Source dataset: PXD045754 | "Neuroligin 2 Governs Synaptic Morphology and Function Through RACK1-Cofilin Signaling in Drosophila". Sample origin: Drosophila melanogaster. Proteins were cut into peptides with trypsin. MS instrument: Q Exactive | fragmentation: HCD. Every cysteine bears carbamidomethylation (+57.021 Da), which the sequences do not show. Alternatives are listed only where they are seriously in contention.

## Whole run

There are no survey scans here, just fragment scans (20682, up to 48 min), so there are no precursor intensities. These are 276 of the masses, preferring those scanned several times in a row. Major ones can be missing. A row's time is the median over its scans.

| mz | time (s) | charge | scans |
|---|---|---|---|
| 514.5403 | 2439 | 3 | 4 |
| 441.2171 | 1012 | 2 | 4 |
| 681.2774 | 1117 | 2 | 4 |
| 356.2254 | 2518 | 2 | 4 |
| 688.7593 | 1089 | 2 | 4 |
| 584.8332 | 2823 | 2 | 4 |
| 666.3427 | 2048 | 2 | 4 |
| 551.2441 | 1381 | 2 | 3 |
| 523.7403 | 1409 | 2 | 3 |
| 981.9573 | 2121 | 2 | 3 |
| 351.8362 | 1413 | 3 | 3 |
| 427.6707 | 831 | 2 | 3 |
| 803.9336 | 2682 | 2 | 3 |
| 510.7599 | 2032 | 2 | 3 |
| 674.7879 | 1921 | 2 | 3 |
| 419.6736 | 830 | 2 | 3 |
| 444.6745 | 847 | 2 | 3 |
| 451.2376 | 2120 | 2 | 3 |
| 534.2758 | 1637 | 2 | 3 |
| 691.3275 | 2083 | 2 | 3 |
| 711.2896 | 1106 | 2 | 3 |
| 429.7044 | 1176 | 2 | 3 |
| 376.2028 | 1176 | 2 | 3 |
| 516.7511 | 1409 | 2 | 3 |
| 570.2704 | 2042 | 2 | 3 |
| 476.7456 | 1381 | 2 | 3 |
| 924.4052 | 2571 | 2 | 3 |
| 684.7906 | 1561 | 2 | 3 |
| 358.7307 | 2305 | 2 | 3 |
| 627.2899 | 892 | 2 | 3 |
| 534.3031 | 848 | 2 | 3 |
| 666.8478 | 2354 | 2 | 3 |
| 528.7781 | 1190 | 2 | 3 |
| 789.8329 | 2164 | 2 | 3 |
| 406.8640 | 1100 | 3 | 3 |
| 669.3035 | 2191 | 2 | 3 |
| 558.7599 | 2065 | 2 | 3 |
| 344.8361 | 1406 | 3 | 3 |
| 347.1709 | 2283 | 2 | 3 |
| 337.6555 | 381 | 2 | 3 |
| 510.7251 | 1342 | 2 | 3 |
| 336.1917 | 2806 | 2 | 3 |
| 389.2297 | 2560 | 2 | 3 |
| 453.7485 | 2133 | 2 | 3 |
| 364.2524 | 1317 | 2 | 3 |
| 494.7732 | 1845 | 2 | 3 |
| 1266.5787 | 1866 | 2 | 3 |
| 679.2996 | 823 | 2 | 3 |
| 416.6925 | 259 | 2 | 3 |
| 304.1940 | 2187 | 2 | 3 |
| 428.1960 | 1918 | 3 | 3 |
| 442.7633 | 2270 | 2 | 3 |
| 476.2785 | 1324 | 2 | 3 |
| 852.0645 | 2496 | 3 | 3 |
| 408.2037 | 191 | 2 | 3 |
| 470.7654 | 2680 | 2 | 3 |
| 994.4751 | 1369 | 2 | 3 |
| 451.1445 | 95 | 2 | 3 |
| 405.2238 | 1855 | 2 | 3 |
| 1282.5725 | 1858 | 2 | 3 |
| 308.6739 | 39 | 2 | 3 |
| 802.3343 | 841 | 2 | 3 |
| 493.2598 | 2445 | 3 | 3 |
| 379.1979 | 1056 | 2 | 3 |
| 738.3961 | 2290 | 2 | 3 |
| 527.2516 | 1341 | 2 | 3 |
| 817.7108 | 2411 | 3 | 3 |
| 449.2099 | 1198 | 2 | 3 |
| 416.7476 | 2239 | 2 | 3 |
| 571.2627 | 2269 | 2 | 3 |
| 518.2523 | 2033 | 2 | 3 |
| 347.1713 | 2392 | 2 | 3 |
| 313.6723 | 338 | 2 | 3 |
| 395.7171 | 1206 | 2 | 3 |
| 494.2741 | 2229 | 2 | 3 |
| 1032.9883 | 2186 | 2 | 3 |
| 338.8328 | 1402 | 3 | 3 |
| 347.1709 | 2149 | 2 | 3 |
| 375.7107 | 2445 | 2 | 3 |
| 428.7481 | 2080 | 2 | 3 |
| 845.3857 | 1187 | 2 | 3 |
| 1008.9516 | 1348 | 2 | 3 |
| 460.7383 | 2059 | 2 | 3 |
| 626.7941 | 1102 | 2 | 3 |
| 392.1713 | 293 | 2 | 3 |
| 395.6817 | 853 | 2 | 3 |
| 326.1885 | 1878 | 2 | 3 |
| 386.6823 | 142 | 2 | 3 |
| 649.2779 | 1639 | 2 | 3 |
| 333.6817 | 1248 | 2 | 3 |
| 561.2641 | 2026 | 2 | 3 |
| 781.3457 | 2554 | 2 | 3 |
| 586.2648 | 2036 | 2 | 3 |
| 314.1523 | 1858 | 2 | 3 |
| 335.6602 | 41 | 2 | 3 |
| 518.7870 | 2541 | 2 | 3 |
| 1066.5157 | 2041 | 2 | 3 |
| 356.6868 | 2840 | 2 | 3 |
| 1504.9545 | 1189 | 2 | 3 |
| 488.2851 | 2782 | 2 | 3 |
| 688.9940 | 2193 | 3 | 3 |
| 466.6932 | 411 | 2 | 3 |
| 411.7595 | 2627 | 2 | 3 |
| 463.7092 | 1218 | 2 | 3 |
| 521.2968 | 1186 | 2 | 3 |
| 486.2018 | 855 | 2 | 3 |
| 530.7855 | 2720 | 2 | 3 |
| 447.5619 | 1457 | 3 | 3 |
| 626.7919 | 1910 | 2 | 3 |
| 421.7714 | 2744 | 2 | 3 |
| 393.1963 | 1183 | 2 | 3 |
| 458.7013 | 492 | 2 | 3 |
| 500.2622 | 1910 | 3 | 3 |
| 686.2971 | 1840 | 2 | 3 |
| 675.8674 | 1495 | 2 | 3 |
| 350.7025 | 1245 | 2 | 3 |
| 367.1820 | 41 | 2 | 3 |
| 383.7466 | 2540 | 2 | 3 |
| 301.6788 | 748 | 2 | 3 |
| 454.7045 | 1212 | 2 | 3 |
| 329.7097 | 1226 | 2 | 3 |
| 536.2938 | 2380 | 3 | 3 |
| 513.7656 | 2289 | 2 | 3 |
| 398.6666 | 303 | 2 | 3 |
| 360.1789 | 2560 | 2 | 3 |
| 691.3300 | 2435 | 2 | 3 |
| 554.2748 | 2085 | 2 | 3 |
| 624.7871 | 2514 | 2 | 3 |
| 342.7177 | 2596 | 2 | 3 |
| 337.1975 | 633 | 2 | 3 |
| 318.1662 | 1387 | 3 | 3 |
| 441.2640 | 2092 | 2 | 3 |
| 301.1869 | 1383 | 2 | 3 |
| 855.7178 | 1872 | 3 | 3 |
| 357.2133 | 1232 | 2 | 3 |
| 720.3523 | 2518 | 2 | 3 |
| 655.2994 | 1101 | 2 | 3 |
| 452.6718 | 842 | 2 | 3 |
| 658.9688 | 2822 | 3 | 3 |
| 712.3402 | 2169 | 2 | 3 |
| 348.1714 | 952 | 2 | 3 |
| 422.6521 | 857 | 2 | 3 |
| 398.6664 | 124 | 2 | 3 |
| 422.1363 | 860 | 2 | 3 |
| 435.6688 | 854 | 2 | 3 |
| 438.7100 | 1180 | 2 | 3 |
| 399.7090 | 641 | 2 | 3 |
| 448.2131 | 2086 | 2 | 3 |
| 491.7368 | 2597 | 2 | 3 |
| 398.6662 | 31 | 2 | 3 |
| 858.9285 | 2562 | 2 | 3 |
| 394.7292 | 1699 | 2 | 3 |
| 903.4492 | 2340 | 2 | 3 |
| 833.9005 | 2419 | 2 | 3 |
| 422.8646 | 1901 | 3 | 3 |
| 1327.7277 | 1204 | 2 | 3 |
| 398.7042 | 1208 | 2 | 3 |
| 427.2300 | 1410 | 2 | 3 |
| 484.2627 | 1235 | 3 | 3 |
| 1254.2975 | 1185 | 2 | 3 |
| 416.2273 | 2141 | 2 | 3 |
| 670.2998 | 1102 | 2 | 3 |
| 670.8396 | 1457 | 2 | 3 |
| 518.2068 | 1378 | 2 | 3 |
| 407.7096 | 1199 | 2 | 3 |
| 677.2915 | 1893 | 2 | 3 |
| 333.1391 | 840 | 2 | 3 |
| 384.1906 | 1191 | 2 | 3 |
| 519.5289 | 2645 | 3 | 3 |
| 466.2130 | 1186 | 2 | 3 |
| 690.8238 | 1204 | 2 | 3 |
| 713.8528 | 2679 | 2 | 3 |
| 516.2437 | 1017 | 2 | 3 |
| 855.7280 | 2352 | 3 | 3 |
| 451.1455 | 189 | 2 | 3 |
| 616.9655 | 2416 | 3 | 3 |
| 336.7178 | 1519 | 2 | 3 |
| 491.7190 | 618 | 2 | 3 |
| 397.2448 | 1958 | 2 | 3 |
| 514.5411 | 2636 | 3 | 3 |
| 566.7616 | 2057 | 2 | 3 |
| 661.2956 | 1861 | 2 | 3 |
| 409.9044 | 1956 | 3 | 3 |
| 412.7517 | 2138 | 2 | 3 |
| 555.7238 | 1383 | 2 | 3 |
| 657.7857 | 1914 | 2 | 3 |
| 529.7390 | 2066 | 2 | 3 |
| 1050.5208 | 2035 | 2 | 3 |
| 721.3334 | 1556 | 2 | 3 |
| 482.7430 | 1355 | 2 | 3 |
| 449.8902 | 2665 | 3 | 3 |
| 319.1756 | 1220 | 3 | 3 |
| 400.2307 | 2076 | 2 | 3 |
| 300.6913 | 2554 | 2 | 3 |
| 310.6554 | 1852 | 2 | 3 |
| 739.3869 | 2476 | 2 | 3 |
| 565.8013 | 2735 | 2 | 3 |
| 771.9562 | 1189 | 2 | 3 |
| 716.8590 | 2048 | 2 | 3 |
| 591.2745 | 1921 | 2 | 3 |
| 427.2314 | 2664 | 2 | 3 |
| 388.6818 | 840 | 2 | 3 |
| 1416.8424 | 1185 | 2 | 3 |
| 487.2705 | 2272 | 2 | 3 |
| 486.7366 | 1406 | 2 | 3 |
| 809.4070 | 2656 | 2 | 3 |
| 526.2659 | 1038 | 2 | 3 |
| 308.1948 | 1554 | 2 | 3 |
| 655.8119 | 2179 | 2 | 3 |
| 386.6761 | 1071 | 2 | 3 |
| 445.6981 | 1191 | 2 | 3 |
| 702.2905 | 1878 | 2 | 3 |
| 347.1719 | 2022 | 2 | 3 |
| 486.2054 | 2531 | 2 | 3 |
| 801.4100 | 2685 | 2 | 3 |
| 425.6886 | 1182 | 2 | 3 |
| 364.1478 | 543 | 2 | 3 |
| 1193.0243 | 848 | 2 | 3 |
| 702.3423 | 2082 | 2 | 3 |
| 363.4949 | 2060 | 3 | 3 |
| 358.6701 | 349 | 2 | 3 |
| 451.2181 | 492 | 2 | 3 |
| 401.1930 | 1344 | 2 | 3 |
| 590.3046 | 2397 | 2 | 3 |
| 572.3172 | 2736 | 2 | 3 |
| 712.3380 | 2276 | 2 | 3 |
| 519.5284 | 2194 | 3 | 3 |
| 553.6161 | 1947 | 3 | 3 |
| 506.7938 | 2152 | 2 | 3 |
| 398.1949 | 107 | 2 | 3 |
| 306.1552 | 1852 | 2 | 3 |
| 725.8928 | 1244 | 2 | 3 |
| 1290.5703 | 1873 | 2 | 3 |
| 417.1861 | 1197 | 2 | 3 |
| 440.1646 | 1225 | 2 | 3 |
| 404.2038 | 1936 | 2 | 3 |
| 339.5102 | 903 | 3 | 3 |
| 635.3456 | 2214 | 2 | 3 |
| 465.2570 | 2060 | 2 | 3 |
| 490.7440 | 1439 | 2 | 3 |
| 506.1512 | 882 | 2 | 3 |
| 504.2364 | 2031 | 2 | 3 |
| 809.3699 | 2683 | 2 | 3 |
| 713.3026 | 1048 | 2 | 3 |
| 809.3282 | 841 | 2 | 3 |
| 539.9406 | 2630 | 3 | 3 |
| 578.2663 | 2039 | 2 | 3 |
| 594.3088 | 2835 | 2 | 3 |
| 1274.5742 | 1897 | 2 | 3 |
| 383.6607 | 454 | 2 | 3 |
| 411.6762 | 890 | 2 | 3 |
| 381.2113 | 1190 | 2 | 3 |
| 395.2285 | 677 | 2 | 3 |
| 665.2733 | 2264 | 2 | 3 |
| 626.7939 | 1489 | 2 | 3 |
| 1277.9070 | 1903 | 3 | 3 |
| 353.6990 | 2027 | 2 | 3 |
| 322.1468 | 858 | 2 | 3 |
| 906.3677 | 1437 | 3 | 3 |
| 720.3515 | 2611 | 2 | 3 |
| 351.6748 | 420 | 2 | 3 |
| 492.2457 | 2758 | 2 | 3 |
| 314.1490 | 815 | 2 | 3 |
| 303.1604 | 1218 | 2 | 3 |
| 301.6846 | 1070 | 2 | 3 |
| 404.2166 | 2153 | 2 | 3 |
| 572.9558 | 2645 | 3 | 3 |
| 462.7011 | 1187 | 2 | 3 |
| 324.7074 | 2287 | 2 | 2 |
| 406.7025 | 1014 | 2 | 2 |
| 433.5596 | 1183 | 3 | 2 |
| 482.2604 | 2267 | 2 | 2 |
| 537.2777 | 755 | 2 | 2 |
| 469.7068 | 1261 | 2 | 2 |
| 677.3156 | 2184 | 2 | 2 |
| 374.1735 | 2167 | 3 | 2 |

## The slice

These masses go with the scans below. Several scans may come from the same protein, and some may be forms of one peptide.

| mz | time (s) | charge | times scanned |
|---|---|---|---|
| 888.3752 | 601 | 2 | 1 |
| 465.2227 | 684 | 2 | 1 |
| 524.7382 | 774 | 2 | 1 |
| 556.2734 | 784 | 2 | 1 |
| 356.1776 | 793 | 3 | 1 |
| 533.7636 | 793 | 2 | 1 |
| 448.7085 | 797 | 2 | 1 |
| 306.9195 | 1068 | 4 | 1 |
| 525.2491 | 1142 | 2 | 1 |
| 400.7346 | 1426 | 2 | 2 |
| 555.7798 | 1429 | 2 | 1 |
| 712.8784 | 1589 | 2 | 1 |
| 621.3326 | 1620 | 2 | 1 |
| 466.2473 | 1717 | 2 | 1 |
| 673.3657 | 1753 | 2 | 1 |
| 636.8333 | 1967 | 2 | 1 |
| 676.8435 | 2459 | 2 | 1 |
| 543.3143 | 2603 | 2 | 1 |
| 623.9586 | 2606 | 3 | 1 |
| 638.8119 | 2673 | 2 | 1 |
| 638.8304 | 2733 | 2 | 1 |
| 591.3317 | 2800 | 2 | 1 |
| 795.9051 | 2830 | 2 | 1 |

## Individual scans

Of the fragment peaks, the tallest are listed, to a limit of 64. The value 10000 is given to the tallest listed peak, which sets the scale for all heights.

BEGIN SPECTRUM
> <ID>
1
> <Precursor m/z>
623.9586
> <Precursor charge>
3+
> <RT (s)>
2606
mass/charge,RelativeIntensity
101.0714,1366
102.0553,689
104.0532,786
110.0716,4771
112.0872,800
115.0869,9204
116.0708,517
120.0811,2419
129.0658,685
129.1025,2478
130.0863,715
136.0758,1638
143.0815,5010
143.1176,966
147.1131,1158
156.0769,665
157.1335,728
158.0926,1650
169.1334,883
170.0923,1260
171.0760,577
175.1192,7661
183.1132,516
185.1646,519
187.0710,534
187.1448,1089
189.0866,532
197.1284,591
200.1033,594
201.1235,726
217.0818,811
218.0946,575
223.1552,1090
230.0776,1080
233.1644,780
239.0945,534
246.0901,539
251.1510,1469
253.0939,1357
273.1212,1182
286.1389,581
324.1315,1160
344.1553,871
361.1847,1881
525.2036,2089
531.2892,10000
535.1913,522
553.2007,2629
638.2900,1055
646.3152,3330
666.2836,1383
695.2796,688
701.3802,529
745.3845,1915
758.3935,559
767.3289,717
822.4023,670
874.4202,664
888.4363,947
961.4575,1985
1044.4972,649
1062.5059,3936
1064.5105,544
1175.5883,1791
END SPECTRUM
Likeliest peptide: AAGGDADHLTSEVDGLADR (secure)
Source protein: Short stop, isoform H (shot, A1Z9J3)
Annotation: 175.12 y1, 361.18 y3, 531.29 y5, 646.32 y6, 745.38 y7, 874.42 y8, 961.46 y9, 1062.51 y10, 1175.59 y11, 143.08 b2, 200.10 b3, 695.28 b8, 158.09 y1-NH3, 273.12 y2-NH3, 344.16 y3-NH3, 1044.50 y10-H2O, 115.09 a2, 101.07 int AG-CO, 129.07 int AG, 171.08 int TS-H2O, 187.07 int DA, 189.09 int TS, 217.08 int SE, 223.16 int HL-CO, 230.08 int GGD, 251.15 int HL, 253.09 int DH, 286.14 int DGL, 324.13 int ADH, 102.06 imm. E, 110.07 imm. H, 112.09 imm. R-NH3

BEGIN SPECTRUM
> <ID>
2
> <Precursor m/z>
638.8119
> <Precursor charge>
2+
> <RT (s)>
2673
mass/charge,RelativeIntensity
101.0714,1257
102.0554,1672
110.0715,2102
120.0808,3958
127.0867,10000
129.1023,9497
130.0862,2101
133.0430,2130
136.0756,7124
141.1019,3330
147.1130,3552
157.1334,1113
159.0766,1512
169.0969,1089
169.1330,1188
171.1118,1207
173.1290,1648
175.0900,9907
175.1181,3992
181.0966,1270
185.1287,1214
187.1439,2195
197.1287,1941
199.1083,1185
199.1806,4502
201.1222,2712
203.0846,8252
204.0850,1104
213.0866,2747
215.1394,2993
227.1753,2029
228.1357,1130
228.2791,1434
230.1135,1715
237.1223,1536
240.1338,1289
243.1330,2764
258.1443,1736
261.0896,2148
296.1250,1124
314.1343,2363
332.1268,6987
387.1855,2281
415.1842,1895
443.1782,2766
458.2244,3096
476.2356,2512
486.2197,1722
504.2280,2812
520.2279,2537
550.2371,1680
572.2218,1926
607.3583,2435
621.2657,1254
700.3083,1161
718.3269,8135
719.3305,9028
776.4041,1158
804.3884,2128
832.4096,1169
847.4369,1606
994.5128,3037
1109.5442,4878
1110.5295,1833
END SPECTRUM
Likeliest peptide: AMELIPTDEEK selected as M+1 (secure)
Source protein: Short stop, isoform H (shot, A1Z9J3)
Annotation: 147.11 y1, 520.23 y4, 621.27 y5, 718.33 y6, 203.08 b2, 332.13 b3, 129.10 y1-H2O, 130.09 y1-NH3, 258.14 y2-H2O, 387.19 y3-H2O, 700.31 y6-H2O, 175.09 a2, 296.13 int PTD-H2O, 314.13 int PTD, 443.18 int PTDE, 572.22 int PTDEE, 102.06 imm. E, 719.33 y6+i

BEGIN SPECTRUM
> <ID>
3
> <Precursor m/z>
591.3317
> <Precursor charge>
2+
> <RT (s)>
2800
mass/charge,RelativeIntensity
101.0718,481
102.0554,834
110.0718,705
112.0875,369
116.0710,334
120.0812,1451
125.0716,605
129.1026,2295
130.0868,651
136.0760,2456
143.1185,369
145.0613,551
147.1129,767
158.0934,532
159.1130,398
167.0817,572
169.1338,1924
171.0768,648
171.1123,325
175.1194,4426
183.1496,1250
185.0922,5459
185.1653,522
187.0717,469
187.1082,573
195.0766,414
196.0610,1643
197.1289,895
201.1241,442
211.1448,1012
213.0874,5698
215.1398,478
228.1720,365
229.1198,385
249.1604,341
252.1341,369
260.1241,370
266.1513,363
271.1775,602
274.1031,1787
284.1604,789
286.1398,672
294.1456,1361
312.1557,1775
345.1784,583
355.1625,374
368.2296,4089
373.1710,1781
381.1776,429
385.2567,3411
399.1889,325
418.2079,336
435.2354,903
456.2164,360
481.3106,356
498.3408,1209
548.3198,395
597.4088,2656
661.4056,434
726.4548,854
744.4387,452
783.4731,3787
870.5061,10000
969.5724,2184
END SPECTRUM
Likeliest peptide: DPVSGEVIPLR (secure)
Source protein: Short stop, isoform H (shot, A1Z9J3)
Annotation: 175.12 y1, 385.26 y3, 498.34 y4, 597.41 y5, 726.45 y6, 783.47 y7, 870.51 y8, 969.57 y9, 213.09 b2, 312.16 b3, 399.19 b4, 158.09 y1-NH3, 271.18 y2-NH3, 368.23 y3-NH3, 481.31 y4-NH3, 195.08 b2-H2O, 294.15 b3-H2O, 381.18 b4-H2O, 185.09 a2, 284.16 a3, 145.06 int SG, 159.11 int VS-CO, 169.13 int PV-CO, 183.15 int IP-CO, 187.07 int GE, 187.11 int VS, 197.13 int PV, 201.12 int EV-CO, 211.14 int IP, 229.12 int EV, 274.10 int SGE, 286.14 int GEV, 373.17 int VSGE, 102.06 imm. E, 112.09 imm. R-NH3

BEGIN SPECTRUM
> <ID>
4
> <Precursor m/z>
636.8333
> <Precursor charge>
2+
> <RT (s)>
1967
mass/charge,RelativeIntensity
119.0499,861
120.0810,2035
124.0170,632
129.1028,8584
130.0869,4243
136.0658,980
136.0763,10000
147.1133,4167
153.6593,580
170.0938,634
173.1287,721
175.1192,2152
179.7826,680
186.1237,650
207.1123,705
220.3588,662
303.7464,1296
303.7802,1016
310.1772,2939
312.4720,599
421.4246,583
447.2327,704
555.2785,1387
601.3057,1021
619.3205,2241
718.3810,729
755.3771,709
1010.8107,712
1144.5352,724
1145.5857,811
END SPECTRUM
Likeliest peptide: KGGGFATVSSAYK (secure)
Source protein: Myosin heavy chain, muscle (Mhc, P05661)
Annotation: 147.11 y1, 310.18 y2, 555.28 y5, 186.12 b2, 447.23 b5, 619.32 b7, 718.38 b8, 129.10 y1-H2O, 130.09 y1-NH3, 601.31 b7-H2O, 120.08 imm. F, 136.08 imm. Y

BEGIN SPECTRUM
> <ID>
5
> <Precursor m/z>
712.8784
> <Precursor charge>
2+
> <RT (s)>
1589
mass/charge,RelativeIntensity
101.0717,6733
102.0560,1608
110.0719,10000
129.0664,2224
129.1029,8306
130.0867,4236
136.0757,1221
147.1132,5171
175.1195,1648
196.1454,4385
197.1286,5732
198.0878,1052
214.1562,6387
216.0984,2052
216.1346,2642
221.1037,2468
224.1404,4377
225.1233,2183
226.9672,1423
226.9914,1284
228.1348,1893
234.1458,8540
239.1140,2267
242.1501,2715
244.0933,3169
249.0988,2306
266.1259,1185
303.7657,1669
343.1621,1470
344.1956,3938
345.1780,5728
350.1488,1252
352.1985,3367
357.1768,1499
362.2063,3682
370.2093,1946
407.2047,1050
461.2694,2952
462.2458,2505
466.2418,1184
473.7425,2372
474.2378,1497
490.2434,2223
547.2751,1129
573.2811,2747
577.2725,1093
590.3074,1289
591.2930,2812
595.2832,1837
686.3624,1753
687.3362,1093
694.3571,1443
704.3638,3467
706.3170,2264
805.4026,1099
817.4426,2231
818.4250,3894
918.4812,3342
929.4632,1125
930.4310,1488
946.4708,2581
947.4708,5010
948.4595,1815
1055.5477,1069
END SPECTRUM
Likeliest peptide: QLQHTLNEVQSK (secure)
Source protein: Myosin heavy chain, muscle (Mhc, P05661)
Annotation: 147.11 y1, 234.15 y2, 362.21 y3, 461.27 y4, 590.31 y5, 704.36 y6, 817.44 y7, 918.48 y8, 1055.55 y9, 242.15 b2, 370.21 b3, 129.10 y1-H2O, 130.09 y1-NH3, 216.13 y2-H2O, 344.20 y3-H2O, 345.18 y3-NH3, 573.28 y5-NH3, 687.34 y6-NH3, 224.14 b2-H2O, 225.12 b2-NH3, 352.20 b3-H2O, 490.24 b4-NH3, 591.29 b5-NH3, 818.43 b7-NH3, 946.47 b8-H2O, 947.47 b8-NH3, 473.74 b8-H2O(2+), 474.24 b8-NH3(2+), 101.07 a1, 214.16 a2, 198.09 int QS-H2O, 216.10 int QS, 221.10 int HT-H2O, 228.13 int LN, 239.11 int HT, 244.09 int NE, 266.13 int QH, 343.16 int NEV, 357.18 int LNE, 466.24 int HTLN, 102.06 imm. E, 110.07 imm. H

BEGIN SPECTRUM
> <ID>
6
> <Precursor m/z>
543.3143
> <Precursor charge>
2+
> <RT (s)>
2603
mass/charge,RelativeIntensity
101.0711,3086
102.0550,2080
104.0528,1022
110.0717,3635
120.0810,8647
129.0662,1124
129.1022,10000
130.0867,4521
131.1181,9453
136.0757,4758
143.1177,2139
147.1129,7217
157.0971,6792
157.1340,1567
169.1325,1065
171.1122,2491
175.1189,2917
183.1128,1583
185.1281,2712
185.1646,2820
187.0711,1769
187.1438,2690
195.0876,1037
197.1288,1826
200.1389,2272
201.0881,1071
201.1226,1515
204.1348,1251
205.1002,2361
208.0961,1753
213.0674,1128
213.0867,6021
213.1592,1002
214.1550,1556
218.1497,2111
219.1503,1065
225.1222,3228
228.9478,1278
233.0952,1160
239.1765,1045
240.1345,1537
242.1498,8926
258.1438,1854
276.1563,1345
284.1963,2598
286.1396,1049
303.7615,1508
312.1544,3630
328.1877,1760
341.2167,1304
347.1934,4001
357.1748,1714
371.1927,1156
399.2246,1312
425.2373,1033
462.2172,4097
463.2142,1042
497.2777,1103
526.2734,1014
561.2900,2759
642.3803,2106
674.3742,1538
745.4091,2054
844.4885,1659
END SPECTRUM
Likeliest peptide: LQVALVDAEK (secure)
Source protein: Short stop, isoform H (shot, A1Z9J3)
Annotation: 147.11 y1, 276.16 y2, 347.19 y3, 462.22 y4, 561.29 y5, 674.37 y6, 745.41 y7, 844.49 y8, 242.15 b2, 341.22 b3, 129.10 y1-H2O, 130.09 y1-NH3, 258.14 y2-H2O, 225.12 b2-NH3, 214.16 a2, 284.20 int VAL, 286.14 int VDA, 328.19 int LVD, 399.22 int ALVD, 101.07 imm. Q, 102.06 imm. E

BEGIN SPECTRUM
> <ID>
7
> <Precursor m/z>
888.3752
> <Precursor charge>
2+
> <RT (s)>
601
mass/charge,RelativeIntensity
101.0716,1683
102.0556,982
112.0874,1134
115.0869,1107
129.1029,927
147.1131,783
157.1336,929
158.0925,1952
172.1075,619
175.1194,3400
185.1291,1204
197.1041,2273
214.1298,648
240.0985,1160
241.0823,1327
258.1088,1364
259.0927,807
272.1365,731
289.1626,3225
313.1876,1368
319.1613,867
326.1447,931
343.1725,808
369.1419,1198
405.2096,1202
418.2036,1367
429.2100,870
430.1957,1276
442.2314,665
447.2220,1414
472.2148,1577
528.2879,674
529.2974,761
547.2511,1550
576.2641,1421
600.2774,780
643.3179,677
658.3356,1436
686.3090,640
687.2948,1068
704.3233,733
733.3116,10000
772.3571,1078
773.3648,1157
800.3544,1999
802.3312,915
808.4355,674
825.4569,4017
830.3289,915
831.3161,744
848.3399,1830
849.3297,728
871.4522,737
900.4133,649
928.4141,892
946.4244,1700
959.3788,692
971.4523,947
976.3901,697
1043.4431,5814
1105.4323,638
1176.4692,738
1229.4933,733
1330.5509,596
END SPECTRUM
Likeliest peptide: GREEQAEQDGEEEGGR (secure)
Source protein: Myosin heavy chain, muscle (Mhc, P05661)
Annotation: 175.12 y1, 289.16 y3, 418.20 y4, 547.25 y5, 733.31 y7, 848.34 y8, 976.39 y9, 1105.43 y10, 1176.47 y11, 214.13 b2, 343.17 b3, 472.21 b4, 600.28 b5, 800.35 b7, 928.41 b8, 1043.44 b9, 1229.49 b11, 158.09 y1-NH3, 272.14 y3-NH3, 830.33 y8-H2O, 831.32 y8-NH3, 959.38 y9-NH3, 197.10 b2-NH3, 326.14 b3-NH3, 772.36 a7, 900.41 a8, 240.10 int EQ-H2O, 241.08 int EE-H2O, 258.11 int EQ, 259.09 int EE, 101.07 imm. Q, 102.06 imm. E, 112.09 imm. R-NH3

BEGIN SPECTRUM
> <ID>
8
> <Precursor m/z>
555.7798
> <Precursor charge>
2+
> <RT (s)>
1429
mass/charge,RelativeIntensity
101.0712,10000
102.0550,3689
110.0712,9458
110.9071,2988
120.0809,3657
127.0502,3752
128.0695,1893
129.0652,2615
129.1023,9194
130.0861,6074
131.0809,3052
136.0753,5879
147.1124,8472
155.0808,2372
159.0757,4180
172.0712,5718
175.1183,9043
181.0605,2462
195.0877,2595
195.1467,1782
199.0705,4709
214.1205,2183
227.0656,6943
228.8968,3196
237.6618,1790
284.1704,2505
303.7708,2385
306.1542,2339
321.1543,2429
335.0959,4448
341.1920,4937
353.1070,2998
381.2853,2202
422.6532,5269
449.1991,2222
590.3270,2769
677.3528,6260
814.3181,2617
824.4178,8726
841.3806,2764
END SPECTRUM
Likeliest peptide: TGQFSNTVTR (probable)
Source protein: Short stop, isoform H (shot, A1Z9J3)
Annotation: 175.12 y1, 590.33 y5, 677.35 y6, 824.42 y7, 159.08 b2, 131.08 a2, 101.07 imm. Q, 120.08 imm. F

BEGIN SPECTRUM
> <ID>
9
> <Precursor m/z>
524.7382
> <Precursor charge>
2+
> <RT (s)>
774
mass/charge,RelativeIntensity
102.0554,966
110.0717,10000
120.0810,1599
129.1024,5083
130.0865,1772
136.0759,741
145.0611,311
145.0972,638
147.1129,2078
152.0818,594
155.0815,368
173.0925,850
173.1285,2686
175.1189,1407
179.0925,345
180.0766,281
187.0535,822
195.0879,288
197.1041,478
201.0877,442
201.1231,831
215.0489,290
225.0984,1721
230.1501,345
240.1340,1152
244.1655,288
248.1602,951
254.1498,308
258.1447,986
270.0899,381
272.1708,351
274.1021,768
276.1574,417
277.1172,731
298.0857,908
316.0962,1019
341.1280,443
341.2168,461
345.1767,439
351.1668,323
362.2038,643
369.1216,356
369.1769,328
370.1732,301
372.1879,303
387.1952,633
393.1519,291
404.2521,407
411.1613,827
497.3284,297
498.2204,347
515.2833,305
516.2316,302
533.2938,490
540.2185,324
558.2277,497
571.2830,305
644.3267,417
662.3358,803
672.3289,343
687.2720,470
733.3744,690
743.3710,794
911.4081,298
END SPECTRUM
Likeliest peptide: HSGEFENTK (secure)
Source protein: Short stop, isoform H (shot, A1Z9J3)
Annotation: 147.11 y1, 248.16 y2, 362.20 y3, 911.41 y8, 225.10 b2, 411.16 b4, 558.23 b5, 687.27 b6, 129.10 y1-H2O, 130.09 y1-NH3, 230.15 y2-H2O, 345.18 y3-NH3, 393.15 b4-H2O, 540.22 b5-H2O, 197.10 a2, 145.06 int SG, 274.10 int SGE, 277.12 int EF, 102.06 imm. E, 110.07 imm. H, 120.08 imm. F

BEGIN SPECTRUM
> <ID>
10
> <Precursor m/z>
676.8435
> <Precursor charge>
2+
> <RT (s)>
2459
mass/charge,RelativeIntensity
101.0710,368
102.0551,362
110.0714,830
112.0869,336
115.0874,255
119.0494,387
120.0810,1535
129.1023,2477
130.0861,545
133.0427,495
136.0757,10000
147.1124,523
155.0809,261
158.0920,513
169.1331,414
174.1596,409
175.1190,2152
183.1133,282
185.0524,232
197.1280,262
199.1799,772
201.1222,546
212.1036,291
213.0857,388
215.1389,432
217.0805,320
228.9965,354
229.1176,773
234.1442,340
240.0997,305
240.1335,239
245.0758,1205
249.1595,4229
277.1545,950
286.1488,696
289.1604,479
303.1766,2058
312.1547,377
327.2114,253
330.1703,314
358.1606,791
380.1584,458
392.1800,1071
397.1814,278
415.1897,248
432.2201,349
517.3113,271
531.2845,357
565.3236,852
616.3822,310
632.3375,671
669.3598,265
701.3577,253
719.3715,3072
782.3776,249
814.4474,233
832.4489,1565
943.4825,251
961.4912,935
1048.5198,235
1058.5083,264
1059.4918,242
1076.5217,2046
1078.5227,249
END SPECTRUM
Likeliest peptide: YLDEISTVEQR (probable)
Source protein: Short stop, isoform H (shot, A1Z9J3)
Annotation: 175.12 y1, 303.18 y2, 432.22 y3, 531.28 y4, 632.34 y5, 719.37 y6, 832.45 y7, 961.49 y8, 1076.52 y9, 277.15 b2, 392.18 b3, 158.09 y1-NH3, 286.15 y2-NH3, 415.19 y3-NH3, 701.36 y6-H2O, 814.45 y7-H2O, 943.48 y8-H2O, 1058.51 y9-H2O, 1059.49 y9-NH3, 249.16 a2, 183.11 int IS-H2O, 201.12 int IS, 217.08 int DE-CO, 229.12 int LD, 245.08 int DE, 358.16 int LDE, 101.07 imm. Q, 102.06 imm. E, 112.09 imm. R-NH3, 136.08 imm. Y

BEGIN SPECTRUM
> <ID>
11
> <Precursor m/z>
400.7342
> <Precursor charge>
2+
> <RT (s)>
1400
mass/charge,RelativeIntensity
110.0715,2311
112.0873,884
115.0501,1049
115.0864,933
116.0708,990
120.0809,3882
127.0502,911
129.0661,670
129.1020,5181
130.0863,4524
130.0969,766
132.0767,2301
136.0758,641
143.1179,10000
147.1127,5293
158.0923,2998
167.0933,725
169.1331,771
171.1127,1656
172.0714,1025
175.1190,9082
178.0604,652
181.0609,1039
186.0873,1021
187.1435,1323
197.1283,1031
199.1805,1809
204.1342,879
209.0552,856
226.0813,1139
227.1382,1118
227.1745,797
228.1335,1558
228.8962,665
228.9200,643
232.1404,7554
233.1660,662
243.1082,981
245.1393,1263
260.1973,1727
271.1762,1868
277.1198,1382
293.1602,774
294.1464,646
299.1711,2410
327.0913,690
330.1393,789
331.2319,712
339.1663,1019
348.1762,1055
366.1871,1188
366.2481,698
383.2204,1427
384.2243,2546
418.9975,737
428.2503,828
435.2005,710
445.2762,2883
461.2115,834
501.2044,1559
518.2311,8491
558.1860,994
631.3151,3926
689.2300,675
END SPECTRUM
Likeliest peptide: NQINALK (secure)
Source protein: Short stop, isoform H (shot, A1Z9J3)
Annotation: 147.11 y1, 260.20 y2, 331.23 y3, 445.28 y4, 243.11 b2, 129.10 y1-H2O, 130.09 y1-NH3, 428.25 y4-NH3, 226.08 b2-NH3, 339.17 b3-NH3

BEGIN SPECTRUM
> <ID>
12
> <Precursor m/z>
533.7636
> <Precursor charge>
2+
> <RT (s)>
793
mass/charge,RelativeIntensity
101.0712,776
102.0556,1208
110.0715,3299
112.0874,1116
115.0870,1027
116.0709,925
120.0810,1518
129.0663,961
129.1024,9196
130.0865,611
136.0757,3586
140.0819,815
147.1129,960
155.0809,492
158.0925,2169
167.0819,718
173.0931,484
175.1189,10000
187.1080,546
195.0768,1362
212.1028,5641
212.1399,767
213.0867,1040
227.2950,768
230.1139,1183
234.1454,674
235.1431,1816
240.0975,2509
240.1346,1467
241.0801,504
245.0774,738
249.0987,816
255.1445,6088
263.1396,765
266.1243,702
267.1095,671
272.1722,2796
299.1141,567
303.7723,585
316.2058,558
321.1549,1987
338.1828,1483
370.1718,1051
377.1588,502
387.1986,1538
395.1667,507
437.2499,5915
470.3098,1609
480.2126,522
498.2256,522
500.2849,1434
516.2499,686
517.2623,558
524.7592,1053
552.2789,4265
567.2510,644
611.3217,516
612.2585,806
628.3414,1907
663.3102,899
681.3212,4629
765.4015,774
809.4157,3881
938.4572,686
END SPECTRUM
Likeliest peptide: QEKEDVYR (secure)
Source protein: Myosin heavy chain, muscle (Mhc, P05661)
Annotation: 175.12 y1, 338.18 y2, 437.25 y3, 552.28 y4, 681.32 y5, 809.42 y6, 938.46 y7, 158.09 y1-NH3, 321.15 y2-NH3, 663.31 y5-H2O, 240.10 b2-H2O, 241.08 b2-NH3, 612.26 b5-H2O, 101.07 a1, 230.11 a2, 524.76 precursor-H2O(2+), 235.14 int VY-CO, 245.08 int ED, 263.14 int VY, 102.06 imm. E, 112.09 imm. R-NH3, 136.08 imm. Y

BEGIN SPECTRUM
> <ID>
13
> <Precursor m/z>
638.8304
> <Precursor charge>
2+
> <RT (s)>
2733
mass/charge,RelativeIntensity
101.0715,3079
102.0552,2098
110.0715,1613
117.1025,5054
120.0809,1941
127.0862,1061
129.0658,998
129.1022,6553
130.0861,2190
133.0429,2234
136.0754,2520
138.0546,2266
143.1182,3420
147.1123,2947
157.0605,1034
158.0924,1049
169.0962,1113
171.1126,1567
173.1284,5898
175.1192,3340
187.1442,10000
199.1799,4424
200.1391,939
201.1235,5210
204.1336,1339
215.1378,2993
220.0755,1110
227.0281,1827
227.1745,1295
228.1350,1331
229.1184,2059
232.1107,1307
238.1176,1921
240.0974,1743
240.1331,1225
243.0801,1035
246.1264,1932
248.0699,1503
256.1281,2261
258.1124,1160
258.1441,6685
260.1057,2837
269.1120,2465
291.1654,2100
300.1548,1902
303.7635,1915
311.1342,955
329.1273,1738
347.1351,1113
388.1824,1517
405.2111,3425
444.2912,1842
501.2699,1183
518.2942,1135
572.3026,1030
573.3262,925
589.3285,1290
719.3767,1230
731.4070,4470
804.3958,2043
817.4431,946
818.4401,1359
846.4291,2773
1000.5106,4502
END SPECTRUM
Likeliest peptide: VCSIVEAINSGK (secure)
Source protein: Short stop, isoform H (shot, A1Z9J3)
Annotation: 147.11 y1, 204.13 y2, 291.17 y3, 405.21 y4, 518.29 y5, 589.33 y6, 817.44 y8, 260.11 b2, 347.14 b3, 129.10 y1-H2O, 130.09 y1-NH3, 388.18 y4-NH3, 501.27 y5-NH3, 572.30 y6-NH3, 329.13 b3-H2O, 232.11 a2, 102.06 imm. E, 133.04 imm. C(cam)

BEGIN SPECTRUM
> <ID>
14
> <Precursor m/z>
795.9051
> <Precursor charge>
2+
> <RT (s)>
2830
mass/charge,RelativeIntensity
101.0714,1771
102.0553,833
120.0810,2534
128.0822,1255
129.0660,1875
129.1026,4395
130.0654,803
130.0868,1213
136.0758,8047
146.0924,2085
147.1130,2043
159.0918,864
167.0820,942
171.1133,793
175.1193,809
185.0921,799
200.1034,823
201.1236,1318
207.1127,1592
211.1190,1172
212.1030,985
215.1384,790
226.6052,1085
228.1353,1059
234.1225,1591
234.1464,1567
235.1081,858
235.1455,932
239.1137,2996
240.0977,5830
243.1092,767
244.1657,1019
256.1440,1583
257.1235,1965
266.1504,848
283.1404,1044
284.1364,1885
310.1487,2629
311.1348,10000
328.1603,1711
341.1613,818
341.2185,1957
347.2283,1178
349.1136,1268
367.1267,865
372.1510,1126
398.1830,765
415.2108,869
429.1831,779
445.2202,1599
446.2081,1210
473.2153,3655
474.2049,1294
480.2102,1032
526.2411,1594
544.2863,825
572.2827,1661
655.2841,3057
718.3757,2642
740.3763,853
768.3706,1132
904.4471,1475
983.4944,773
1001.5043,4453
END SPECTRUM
Likeliest peptide: QQAYVPWGGQEISK (probable)
Source protein: RE03883p (Dmel\CG13321, Q7JZZ3)
Annotation: 147.11 y1, 234.15 y2, 347.23 y3, 718.38 y7, 904.45 y8, 1001.50 y9, 257.12 b2, 328.16 b3, 129.10 y1-H2O, 130.09 y1-NH3, 983.49 y9-H2O, 239.11 b2-H2O, 240.10 b2-NH3, 310.15 b3-H2O, 311.13 b3-NH3, 473.22 b4-H2O, 474.20 b4-NH3, 572.28 b5-H2O, 101.07 a1, 200.10 int QA, 201.12 int IS, 207.11 int AY-CO, 235.11 int AY, 243.11 int GGQ, 256.14 int PW-CO, 284.14 int PW, 341.16 int PWG, 372.15 int GGQE, 398.18 int PWGG, 526.24 int PWGGQ, 655.28 int PWGGQE, 102.06 imm. E, 136.08 imm. Y, 159.09 imm. W

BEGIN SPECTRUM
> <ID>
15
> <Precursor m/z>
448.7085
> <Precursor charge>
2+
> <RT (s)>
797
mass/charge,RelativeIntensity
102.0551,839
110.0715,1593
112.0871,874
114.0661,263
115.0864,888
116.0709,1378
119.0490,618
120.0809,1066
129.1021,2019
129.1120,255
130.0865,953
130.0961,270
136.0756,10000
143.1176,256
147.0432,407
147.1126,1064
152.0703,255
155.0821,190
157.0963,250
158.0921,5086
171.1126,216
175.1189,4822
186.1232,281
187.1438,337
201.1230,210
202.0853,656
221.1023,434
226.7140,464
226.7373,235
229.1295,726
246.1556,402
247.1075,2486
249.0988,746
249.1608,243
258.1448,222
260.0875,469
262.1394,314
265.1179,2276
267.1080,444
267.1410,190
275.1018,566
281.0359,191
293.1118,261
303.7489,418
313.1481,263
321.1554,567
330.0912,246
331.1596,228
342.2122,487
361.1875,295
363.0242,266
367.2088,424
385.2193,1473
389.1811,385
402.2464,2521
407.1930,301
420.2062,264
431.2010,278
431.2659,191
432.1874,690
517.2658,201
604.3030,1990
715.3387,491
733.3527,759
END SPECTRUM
Likeliest peptide: YESDGVAR (secure)
Source protein: Myosin heavy chain, muscle (Mhc, P05661)
Annotation: 175.12 y1, 246.16 y2, 402.25 y4, 517.27 y5, 604.30 y6, 733.35 y7, 293.11 b2, 158.09 y1-NH3, 229.13 y2-NH3, 385.22 y4-NH3, 715.34 y7-H2O, 275.10 b2-H2O, 265.12 a2, 129.10 int GV-CO, 143.12 int VA-CO, 157.10 int GV, 171.11 int VA, 260.09 int SDG, 102.06 imm. E, 112.09 imm. R-NH3, 129.11 imm. R, 136.08 imm. Y

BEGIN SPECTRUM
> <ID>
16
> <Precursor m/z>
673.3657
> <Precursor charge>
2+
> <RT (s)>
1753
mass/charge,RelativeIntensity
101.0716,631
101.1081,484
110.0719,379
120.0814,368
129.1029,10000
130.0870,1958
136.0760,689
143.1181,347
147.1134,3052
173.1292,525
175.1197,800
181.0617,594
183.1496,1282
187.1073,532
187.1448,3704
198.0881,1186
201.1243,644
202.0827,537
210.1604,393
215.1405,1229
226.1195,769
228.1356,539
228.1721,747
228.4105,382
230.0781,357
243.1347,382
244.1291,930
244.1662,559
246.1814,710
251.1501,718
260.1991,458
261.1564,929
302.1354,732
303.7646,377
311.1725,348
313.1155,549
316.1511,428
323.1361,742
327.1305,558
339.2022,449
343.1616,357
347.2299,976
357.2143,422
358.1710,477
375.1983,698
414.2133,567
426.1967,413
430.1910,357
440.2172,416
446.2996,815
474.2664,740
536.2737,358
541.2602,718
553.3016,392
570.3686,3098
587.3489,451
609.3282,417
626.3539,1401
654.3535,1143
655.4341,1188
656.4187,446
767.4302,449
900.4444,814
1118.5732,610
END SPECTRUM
Likeliest peptide: KVESNLNDVTVK (probable)
Source protein: Short stop, isoform H (shot, A1Z9J3)
Annotation: 147.11 y1, 246.18 y2, 347.23 y3, 446.30 y4, 1118.57 y10, 609.33 y11(2+), 228.17 b2, 357.21 b3, 900.44 b8, 129.10 y1-H2O, 130.09 y1-NH3, 210.16 b2-H2O, 339.20 b3-H2O, 541.26 b5-NH3, 654.35 b6-NH3, 101.11 a1, 316.15 int VES, 343.16 int LND

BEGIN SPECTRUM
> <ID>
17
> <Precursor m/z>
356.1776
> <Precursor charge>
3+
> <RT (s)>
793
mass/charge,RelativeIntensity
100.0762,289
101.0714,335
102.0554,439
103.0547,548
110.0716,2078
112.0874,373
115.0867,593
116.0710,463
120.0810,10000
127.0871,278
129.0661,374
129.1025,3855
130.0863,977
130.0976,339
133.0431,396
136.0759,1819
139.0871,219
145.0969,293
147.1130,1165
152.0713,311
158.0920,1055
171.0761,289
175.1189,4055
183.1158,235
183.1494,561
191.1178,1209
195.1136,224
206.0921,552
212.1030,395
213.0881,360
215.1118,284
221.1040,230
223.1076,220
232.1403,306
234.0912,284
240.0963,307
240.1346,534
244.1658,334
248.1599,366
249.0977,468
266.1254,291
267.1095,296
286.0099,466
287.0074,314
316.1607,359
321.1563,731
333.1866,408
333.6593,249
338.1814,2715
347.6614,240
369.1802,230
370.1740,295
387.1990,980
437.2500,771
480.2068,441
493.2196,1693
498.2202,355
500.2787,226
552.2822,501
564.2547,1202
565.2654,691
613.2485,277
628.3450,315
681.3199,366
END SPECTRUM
Same neutral mass as scan 12, in a different charge state and at about the same time. The peaks in common include that scan's y1, y2, y3, y4 and y5.
Likeliest peptide: QEKEDVYR (secure)
Source protein: Myosin heavy chain, muscle (Mhc, P05661)
Annotation: 175.12 y1, 338.18 y2, 437.25 y3, 552.28 y4, 681.32 y5, 158.09 y1-NH3, 321.16 y2-NH3, 240.10 b2-H2O, 369.18 b3-NH3, 498.22 b4-NH3, 613.25 b5-NH3, 101.07 a1, 102.06 imm. E, 112.09 imm. R-NH3, 136.08 imm. Y

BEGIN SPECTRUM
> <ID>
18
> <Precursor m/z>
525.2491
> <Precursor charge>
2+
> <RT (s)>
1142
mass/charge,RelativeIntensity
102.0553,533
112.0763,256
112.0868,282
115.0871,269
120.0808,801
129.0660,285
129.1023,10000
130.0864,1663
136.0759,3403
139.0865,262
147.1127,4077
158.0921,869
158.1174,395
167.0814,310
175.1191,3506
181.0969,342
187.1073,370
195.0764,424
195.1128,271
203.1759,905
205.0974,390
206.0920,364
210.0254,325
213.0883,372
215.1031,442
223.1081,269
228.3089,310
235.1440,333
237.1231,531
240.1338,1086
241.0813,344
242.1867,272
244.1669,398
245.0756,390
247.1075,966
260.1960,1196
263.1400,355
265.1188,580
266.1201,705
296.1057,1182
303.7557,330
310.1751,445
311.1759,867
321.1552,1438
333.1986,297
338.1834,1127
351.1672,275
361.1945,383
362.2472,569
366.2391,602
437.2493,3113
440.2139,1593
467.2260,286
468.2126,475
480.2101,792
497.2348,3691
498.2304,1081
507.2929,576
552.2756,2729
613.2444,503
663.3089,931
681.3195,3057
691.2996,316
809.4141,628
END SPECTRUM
Relative to scan 17, the neutral mass is about 17.03 Da lighter. Recurring here: scan 17's y1, y2, y3, y4 and y5.
Likeliest peptide: (pyro)-QEKEDVYR (secure)
Source protein: Myosin heavy chain, muscle (Mhc, P05661)
Annotation: 175.12 y1, 338.18 y2, 437.25 y3, 552.28 y4, 681.32 y5, 809.41 y6, 241.08 b2, 613.24 b5, 158.09 y1-NH3, 321.16 y2-NH3, 663.31 y5-H2O, 351.17 b3-H2O, 480.21 b4-H2O, 213.09 a2, 102.06 imm. E, 112.09 imm. R-NH3, 136.08 imm. Y

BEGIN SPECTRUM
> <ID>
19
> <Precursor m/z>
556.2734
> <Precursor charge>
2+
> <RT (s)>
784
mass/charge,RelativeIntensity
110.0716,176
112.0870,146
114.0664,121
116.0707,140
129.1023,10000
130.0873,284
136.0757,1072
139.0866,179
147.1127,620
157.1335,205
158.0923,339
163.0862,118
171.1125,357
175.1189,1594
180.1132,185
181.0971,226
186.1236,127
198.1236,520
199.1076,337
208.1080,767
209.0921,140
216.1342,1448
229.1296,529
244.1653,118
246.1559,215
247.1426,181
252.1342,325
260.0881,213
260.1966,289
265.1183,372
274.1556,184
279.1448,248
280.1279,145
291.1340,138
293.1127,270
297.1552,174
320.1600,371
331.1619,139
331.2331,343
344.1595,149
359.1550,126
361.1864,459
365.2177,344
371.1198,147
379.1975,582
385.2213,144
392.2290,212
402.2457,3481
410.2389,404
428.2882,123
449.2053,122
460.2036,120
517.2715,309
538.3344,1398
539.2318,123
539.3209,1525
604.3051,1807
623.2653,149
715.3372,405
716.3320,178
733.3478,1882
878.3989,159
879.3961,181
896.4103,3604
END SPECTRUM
Compared with scan 15, the neutral mass is about 215.13 Da heavier. Shared peaks include scan 15's y1, y2, y4, y5, y6 and y7.
Likeliest peptide: SKYESDGVAR (secure)
Source protein: Myosin heavy chain, muscle (Mhc, P05661)
Annotation: 175.12 y1, 246.16 y2, 402.25 y4, 517.27 y5, 604.31 y6, 733.35 y7, 896.41 y8, 216.13 b2, 379.20 b3, 158.09 y1-NH3, 229.13 y2-NH3, 385.22 y4-NH3, 715.34 y7-H2O, 878.40 y8-H2O, 198.12 b2-H2O, 199.11 b2-NH3, 361.19 b3-H2O, 171.11 int VA, 260.09 int SDG, 265.12 int YE-CO, 293.11 int YE, 359.16 int SDGV, 112.09 imm. R-NH3, 136.08 imm. Y

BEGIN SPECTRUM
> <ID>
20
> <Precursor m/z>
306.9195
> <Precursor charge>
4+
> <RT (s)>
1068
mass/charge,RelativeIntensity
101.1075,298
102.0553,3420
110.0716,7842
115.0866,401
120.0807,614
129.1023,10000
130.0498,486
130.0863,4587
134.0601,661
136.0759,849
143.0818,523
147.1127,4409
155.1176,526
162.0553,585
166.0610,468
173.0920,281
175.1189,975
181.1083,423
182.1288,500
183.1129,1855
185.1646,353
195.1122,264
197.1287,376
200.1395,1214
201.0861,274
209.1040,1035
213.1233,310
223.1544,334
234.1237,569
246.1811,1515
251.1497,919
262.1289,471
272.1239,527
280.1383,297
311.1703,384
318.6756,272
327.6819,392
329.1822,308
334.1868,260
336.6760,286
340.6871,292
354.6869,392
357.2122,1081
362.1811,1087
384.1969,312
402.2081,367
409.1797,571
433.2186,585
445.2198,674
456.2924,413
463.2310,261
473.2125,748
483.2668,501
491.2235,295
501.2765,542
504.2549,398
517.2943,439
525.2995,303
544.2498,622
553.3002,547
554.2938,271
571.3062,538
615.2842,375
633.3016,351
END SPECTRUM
Likeliest peptide: KAEELHAAEVK (secure)
Source protein: Myosin heavy chain, muscle (Mhc, P05661)
Annotation: 147.11 y1, 246.18 y2, 517.29 y5, 327.68 y6(2+), 200.14 b2, 329.18 b3, 571.31 b5, 354.69 b6(2+), 129.10 y1-H2O, 130.09 y1-NH3, 357.21 y3-H2O, 318.68 y6-H2O(2+), 182.13 b2-H2O, 183.11 b2-NH3, 311.17 b3-H2O, 553.30 b5-H2O, 101.11 a1, 115.09 int AA-CO, 143.08 int AA, 173.09 int AE-CO, 181.11 int HA-CO, 201.09 int AE, 209.10 int HA, 223.15 int LH-CO, 251.15 int LH, 272.12 int AAE, 280.14 int HAA, 409.18 int HAAE, 102.06 imm. E, 110.07 imm. H

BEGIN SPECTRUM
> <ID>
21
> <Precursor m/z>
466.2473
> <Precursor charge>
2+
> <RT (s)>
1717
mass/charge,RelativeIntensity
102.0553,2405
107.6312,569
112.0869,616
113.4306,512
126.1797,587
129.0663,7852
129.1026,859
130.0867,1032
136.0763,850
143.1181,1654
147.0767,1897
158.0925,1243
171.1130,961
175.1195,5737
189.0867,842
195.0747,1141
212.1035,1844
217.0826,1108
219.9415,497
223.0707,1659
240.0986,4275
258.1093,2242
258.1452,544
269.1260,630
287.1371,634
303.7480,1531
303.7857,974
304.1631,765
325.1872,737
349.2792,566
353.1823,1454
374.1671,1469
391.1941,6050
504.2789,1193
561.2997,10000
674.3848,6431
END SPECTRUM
Likeliest peptide: EQLGISER (secure)
Source protein: Myosin heavy chain, muscle (Mhc, P05661)
Annotation: 175.12 y1, 304.16 y2, 391.19 y3, 504.28 y4, 561.30 y5, 674.38 y6, 258.11 b2, 158.09 y1-NH3, 287.14 y2-NH3, 374.17 y3-NH3, 240.10 b2-H2O, 353.18 b3-H2O, 102.06 a1, 143.12 int LG-CO, 171.11 int LG, 189.09 int SE-CO, 217.08 int SE, 258.15 int GIS, 112.09 imm. R-NH3

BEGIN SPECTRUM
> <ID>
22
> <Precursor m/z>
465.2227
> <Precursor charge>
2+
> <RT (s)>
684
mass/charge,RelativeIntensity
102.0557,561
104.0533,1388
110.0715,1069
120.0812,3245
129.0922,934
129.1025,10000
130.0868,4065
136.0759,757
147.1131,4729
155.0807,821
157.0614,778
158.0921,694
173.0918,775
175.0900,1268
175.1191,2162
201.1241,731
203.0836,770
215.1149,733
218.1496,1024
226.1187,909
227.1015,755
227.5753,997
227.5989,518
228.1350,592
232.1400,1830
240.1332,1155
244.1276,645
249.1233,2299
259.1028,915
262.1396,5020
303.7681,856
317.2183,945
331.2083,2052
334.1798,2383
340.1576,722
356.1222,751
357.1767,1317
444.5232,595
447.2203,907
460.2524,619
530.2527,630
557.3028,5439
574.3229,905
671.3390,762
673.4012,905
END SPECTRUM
Likeliest peptide: SGNNPEVGR (probable)
Source protein: Short stop, isoform H (shot, A1Z9J3)
Annotation: 175.12 y1, 232.14 y2, 331.21 y3, 460.25 y4, 557.30 y5, 671.34 y6, 259.10 b3, 158.09 y1-NH3, 215.11 y2-NH3, 356.12 b4-NH3, 102.06 imm. E

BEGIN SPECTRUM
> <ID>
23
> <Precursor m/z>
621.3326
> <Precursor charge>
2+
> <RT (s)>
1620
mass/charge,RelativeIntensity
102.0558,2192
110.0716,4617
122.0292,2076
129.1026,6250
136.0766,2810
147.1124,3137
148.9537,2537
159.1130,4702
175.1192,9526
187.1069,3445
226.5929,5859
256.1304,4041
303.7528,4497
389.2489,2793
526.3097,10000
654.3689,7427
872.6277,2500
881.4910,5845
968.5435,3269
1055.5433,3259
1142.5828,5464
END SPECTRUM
Likeliest peptide: VSSSNLQHTLR (secure)
Source protein: Short stop, isoform H (shot, A1Z9J3)
Annotation: 175.12 y1, 389.25 y3, 526.31 y4, 654.37 y5, 881.49 y7, 968.54 y8, 1055.54 y9, 1142.58 y10, 187.11 b2, 256.13 b3-H2O, 159.11 a2, 110.07 imm. H

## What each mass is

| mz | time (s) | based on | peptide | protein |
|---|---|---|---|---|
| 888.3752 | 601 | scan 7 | GREEQAEQDGEEEGGR | Mhc |
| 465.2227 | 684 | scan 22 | SGNNPEVGR | shot |
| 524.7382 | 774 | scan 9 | HSGEFENTK | shot |
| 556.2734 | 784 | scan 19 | SKYESDGVAR | Mhc |
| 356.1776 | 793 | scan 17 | QEKEDVYR | Mhc |
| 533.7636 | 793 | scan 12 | QEKEDVYR | Mhc |
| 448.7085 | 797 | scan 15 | YESDGVAR | Mhc |
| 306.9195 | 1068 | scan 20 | KAEELHAAEVK | Mhc |
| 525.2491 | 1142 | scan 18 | (pyro)-QEKEDVYR | Mhc |
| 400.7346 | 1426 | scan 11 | NQINALK | shot |
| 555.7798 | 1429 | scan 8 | TGQFSNTVTR | shot |
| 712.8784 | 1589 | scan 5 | QLQHTLNEVQSK | Mhc |
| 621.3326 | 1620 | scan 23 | VSSSNLQHTLR | shot |
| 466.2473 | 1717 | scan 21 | EQLGISER | Mhc |
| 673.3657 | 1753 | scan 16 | KVESNLNDVTVK | shot |
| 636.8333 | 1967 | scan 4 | KGGGFATVSSAYK | Mhc |
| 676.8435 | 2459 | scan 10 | YLDEISTVEQR | shot |
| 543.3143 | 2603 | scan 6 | LQVALVDAEK | shot |
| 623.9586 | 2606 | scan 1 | AAGGDADHLTSEVDGLADR | shot |
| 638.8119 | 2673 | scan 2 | AMELIPTDEEK selected as M+1 | shot |
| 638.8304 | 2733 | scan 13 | VCSIVEAINSGK | shot |
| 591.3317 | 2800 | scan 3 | DPVSGEVIPLR | shot |
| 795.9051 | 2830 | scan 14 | QQAYVPWGGQEISK | RE03883p (Q7JZZ3) |

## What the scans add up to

- Scans 1, 2, 3, 6, 8, 9, 10, 11, 13, 16, 22 and 23: 12 peptides of Short stop, isoform H (shot, A1Z9J3). These scans cover residues 3753-3764, 3774-3784, 4133-4142, 4981-4987, 5383-5394, 5419-5429, 6167-6175, 6294-6312, 6686-6696, 7713-7723, 8039-8047 and 8070-8079 of its 8805 residues.
- Scans 4, 5, 7, 12, 15, 17, 18, 19, 20 and 21: 8 peptides of Myosin heavy chain, muscle (Mhc, P05661). These scans cover residues 343-350, 367-382, 641-653, 857-867, 1250-1261, 1372-1381 and 1668-1675 of its 1962 residues.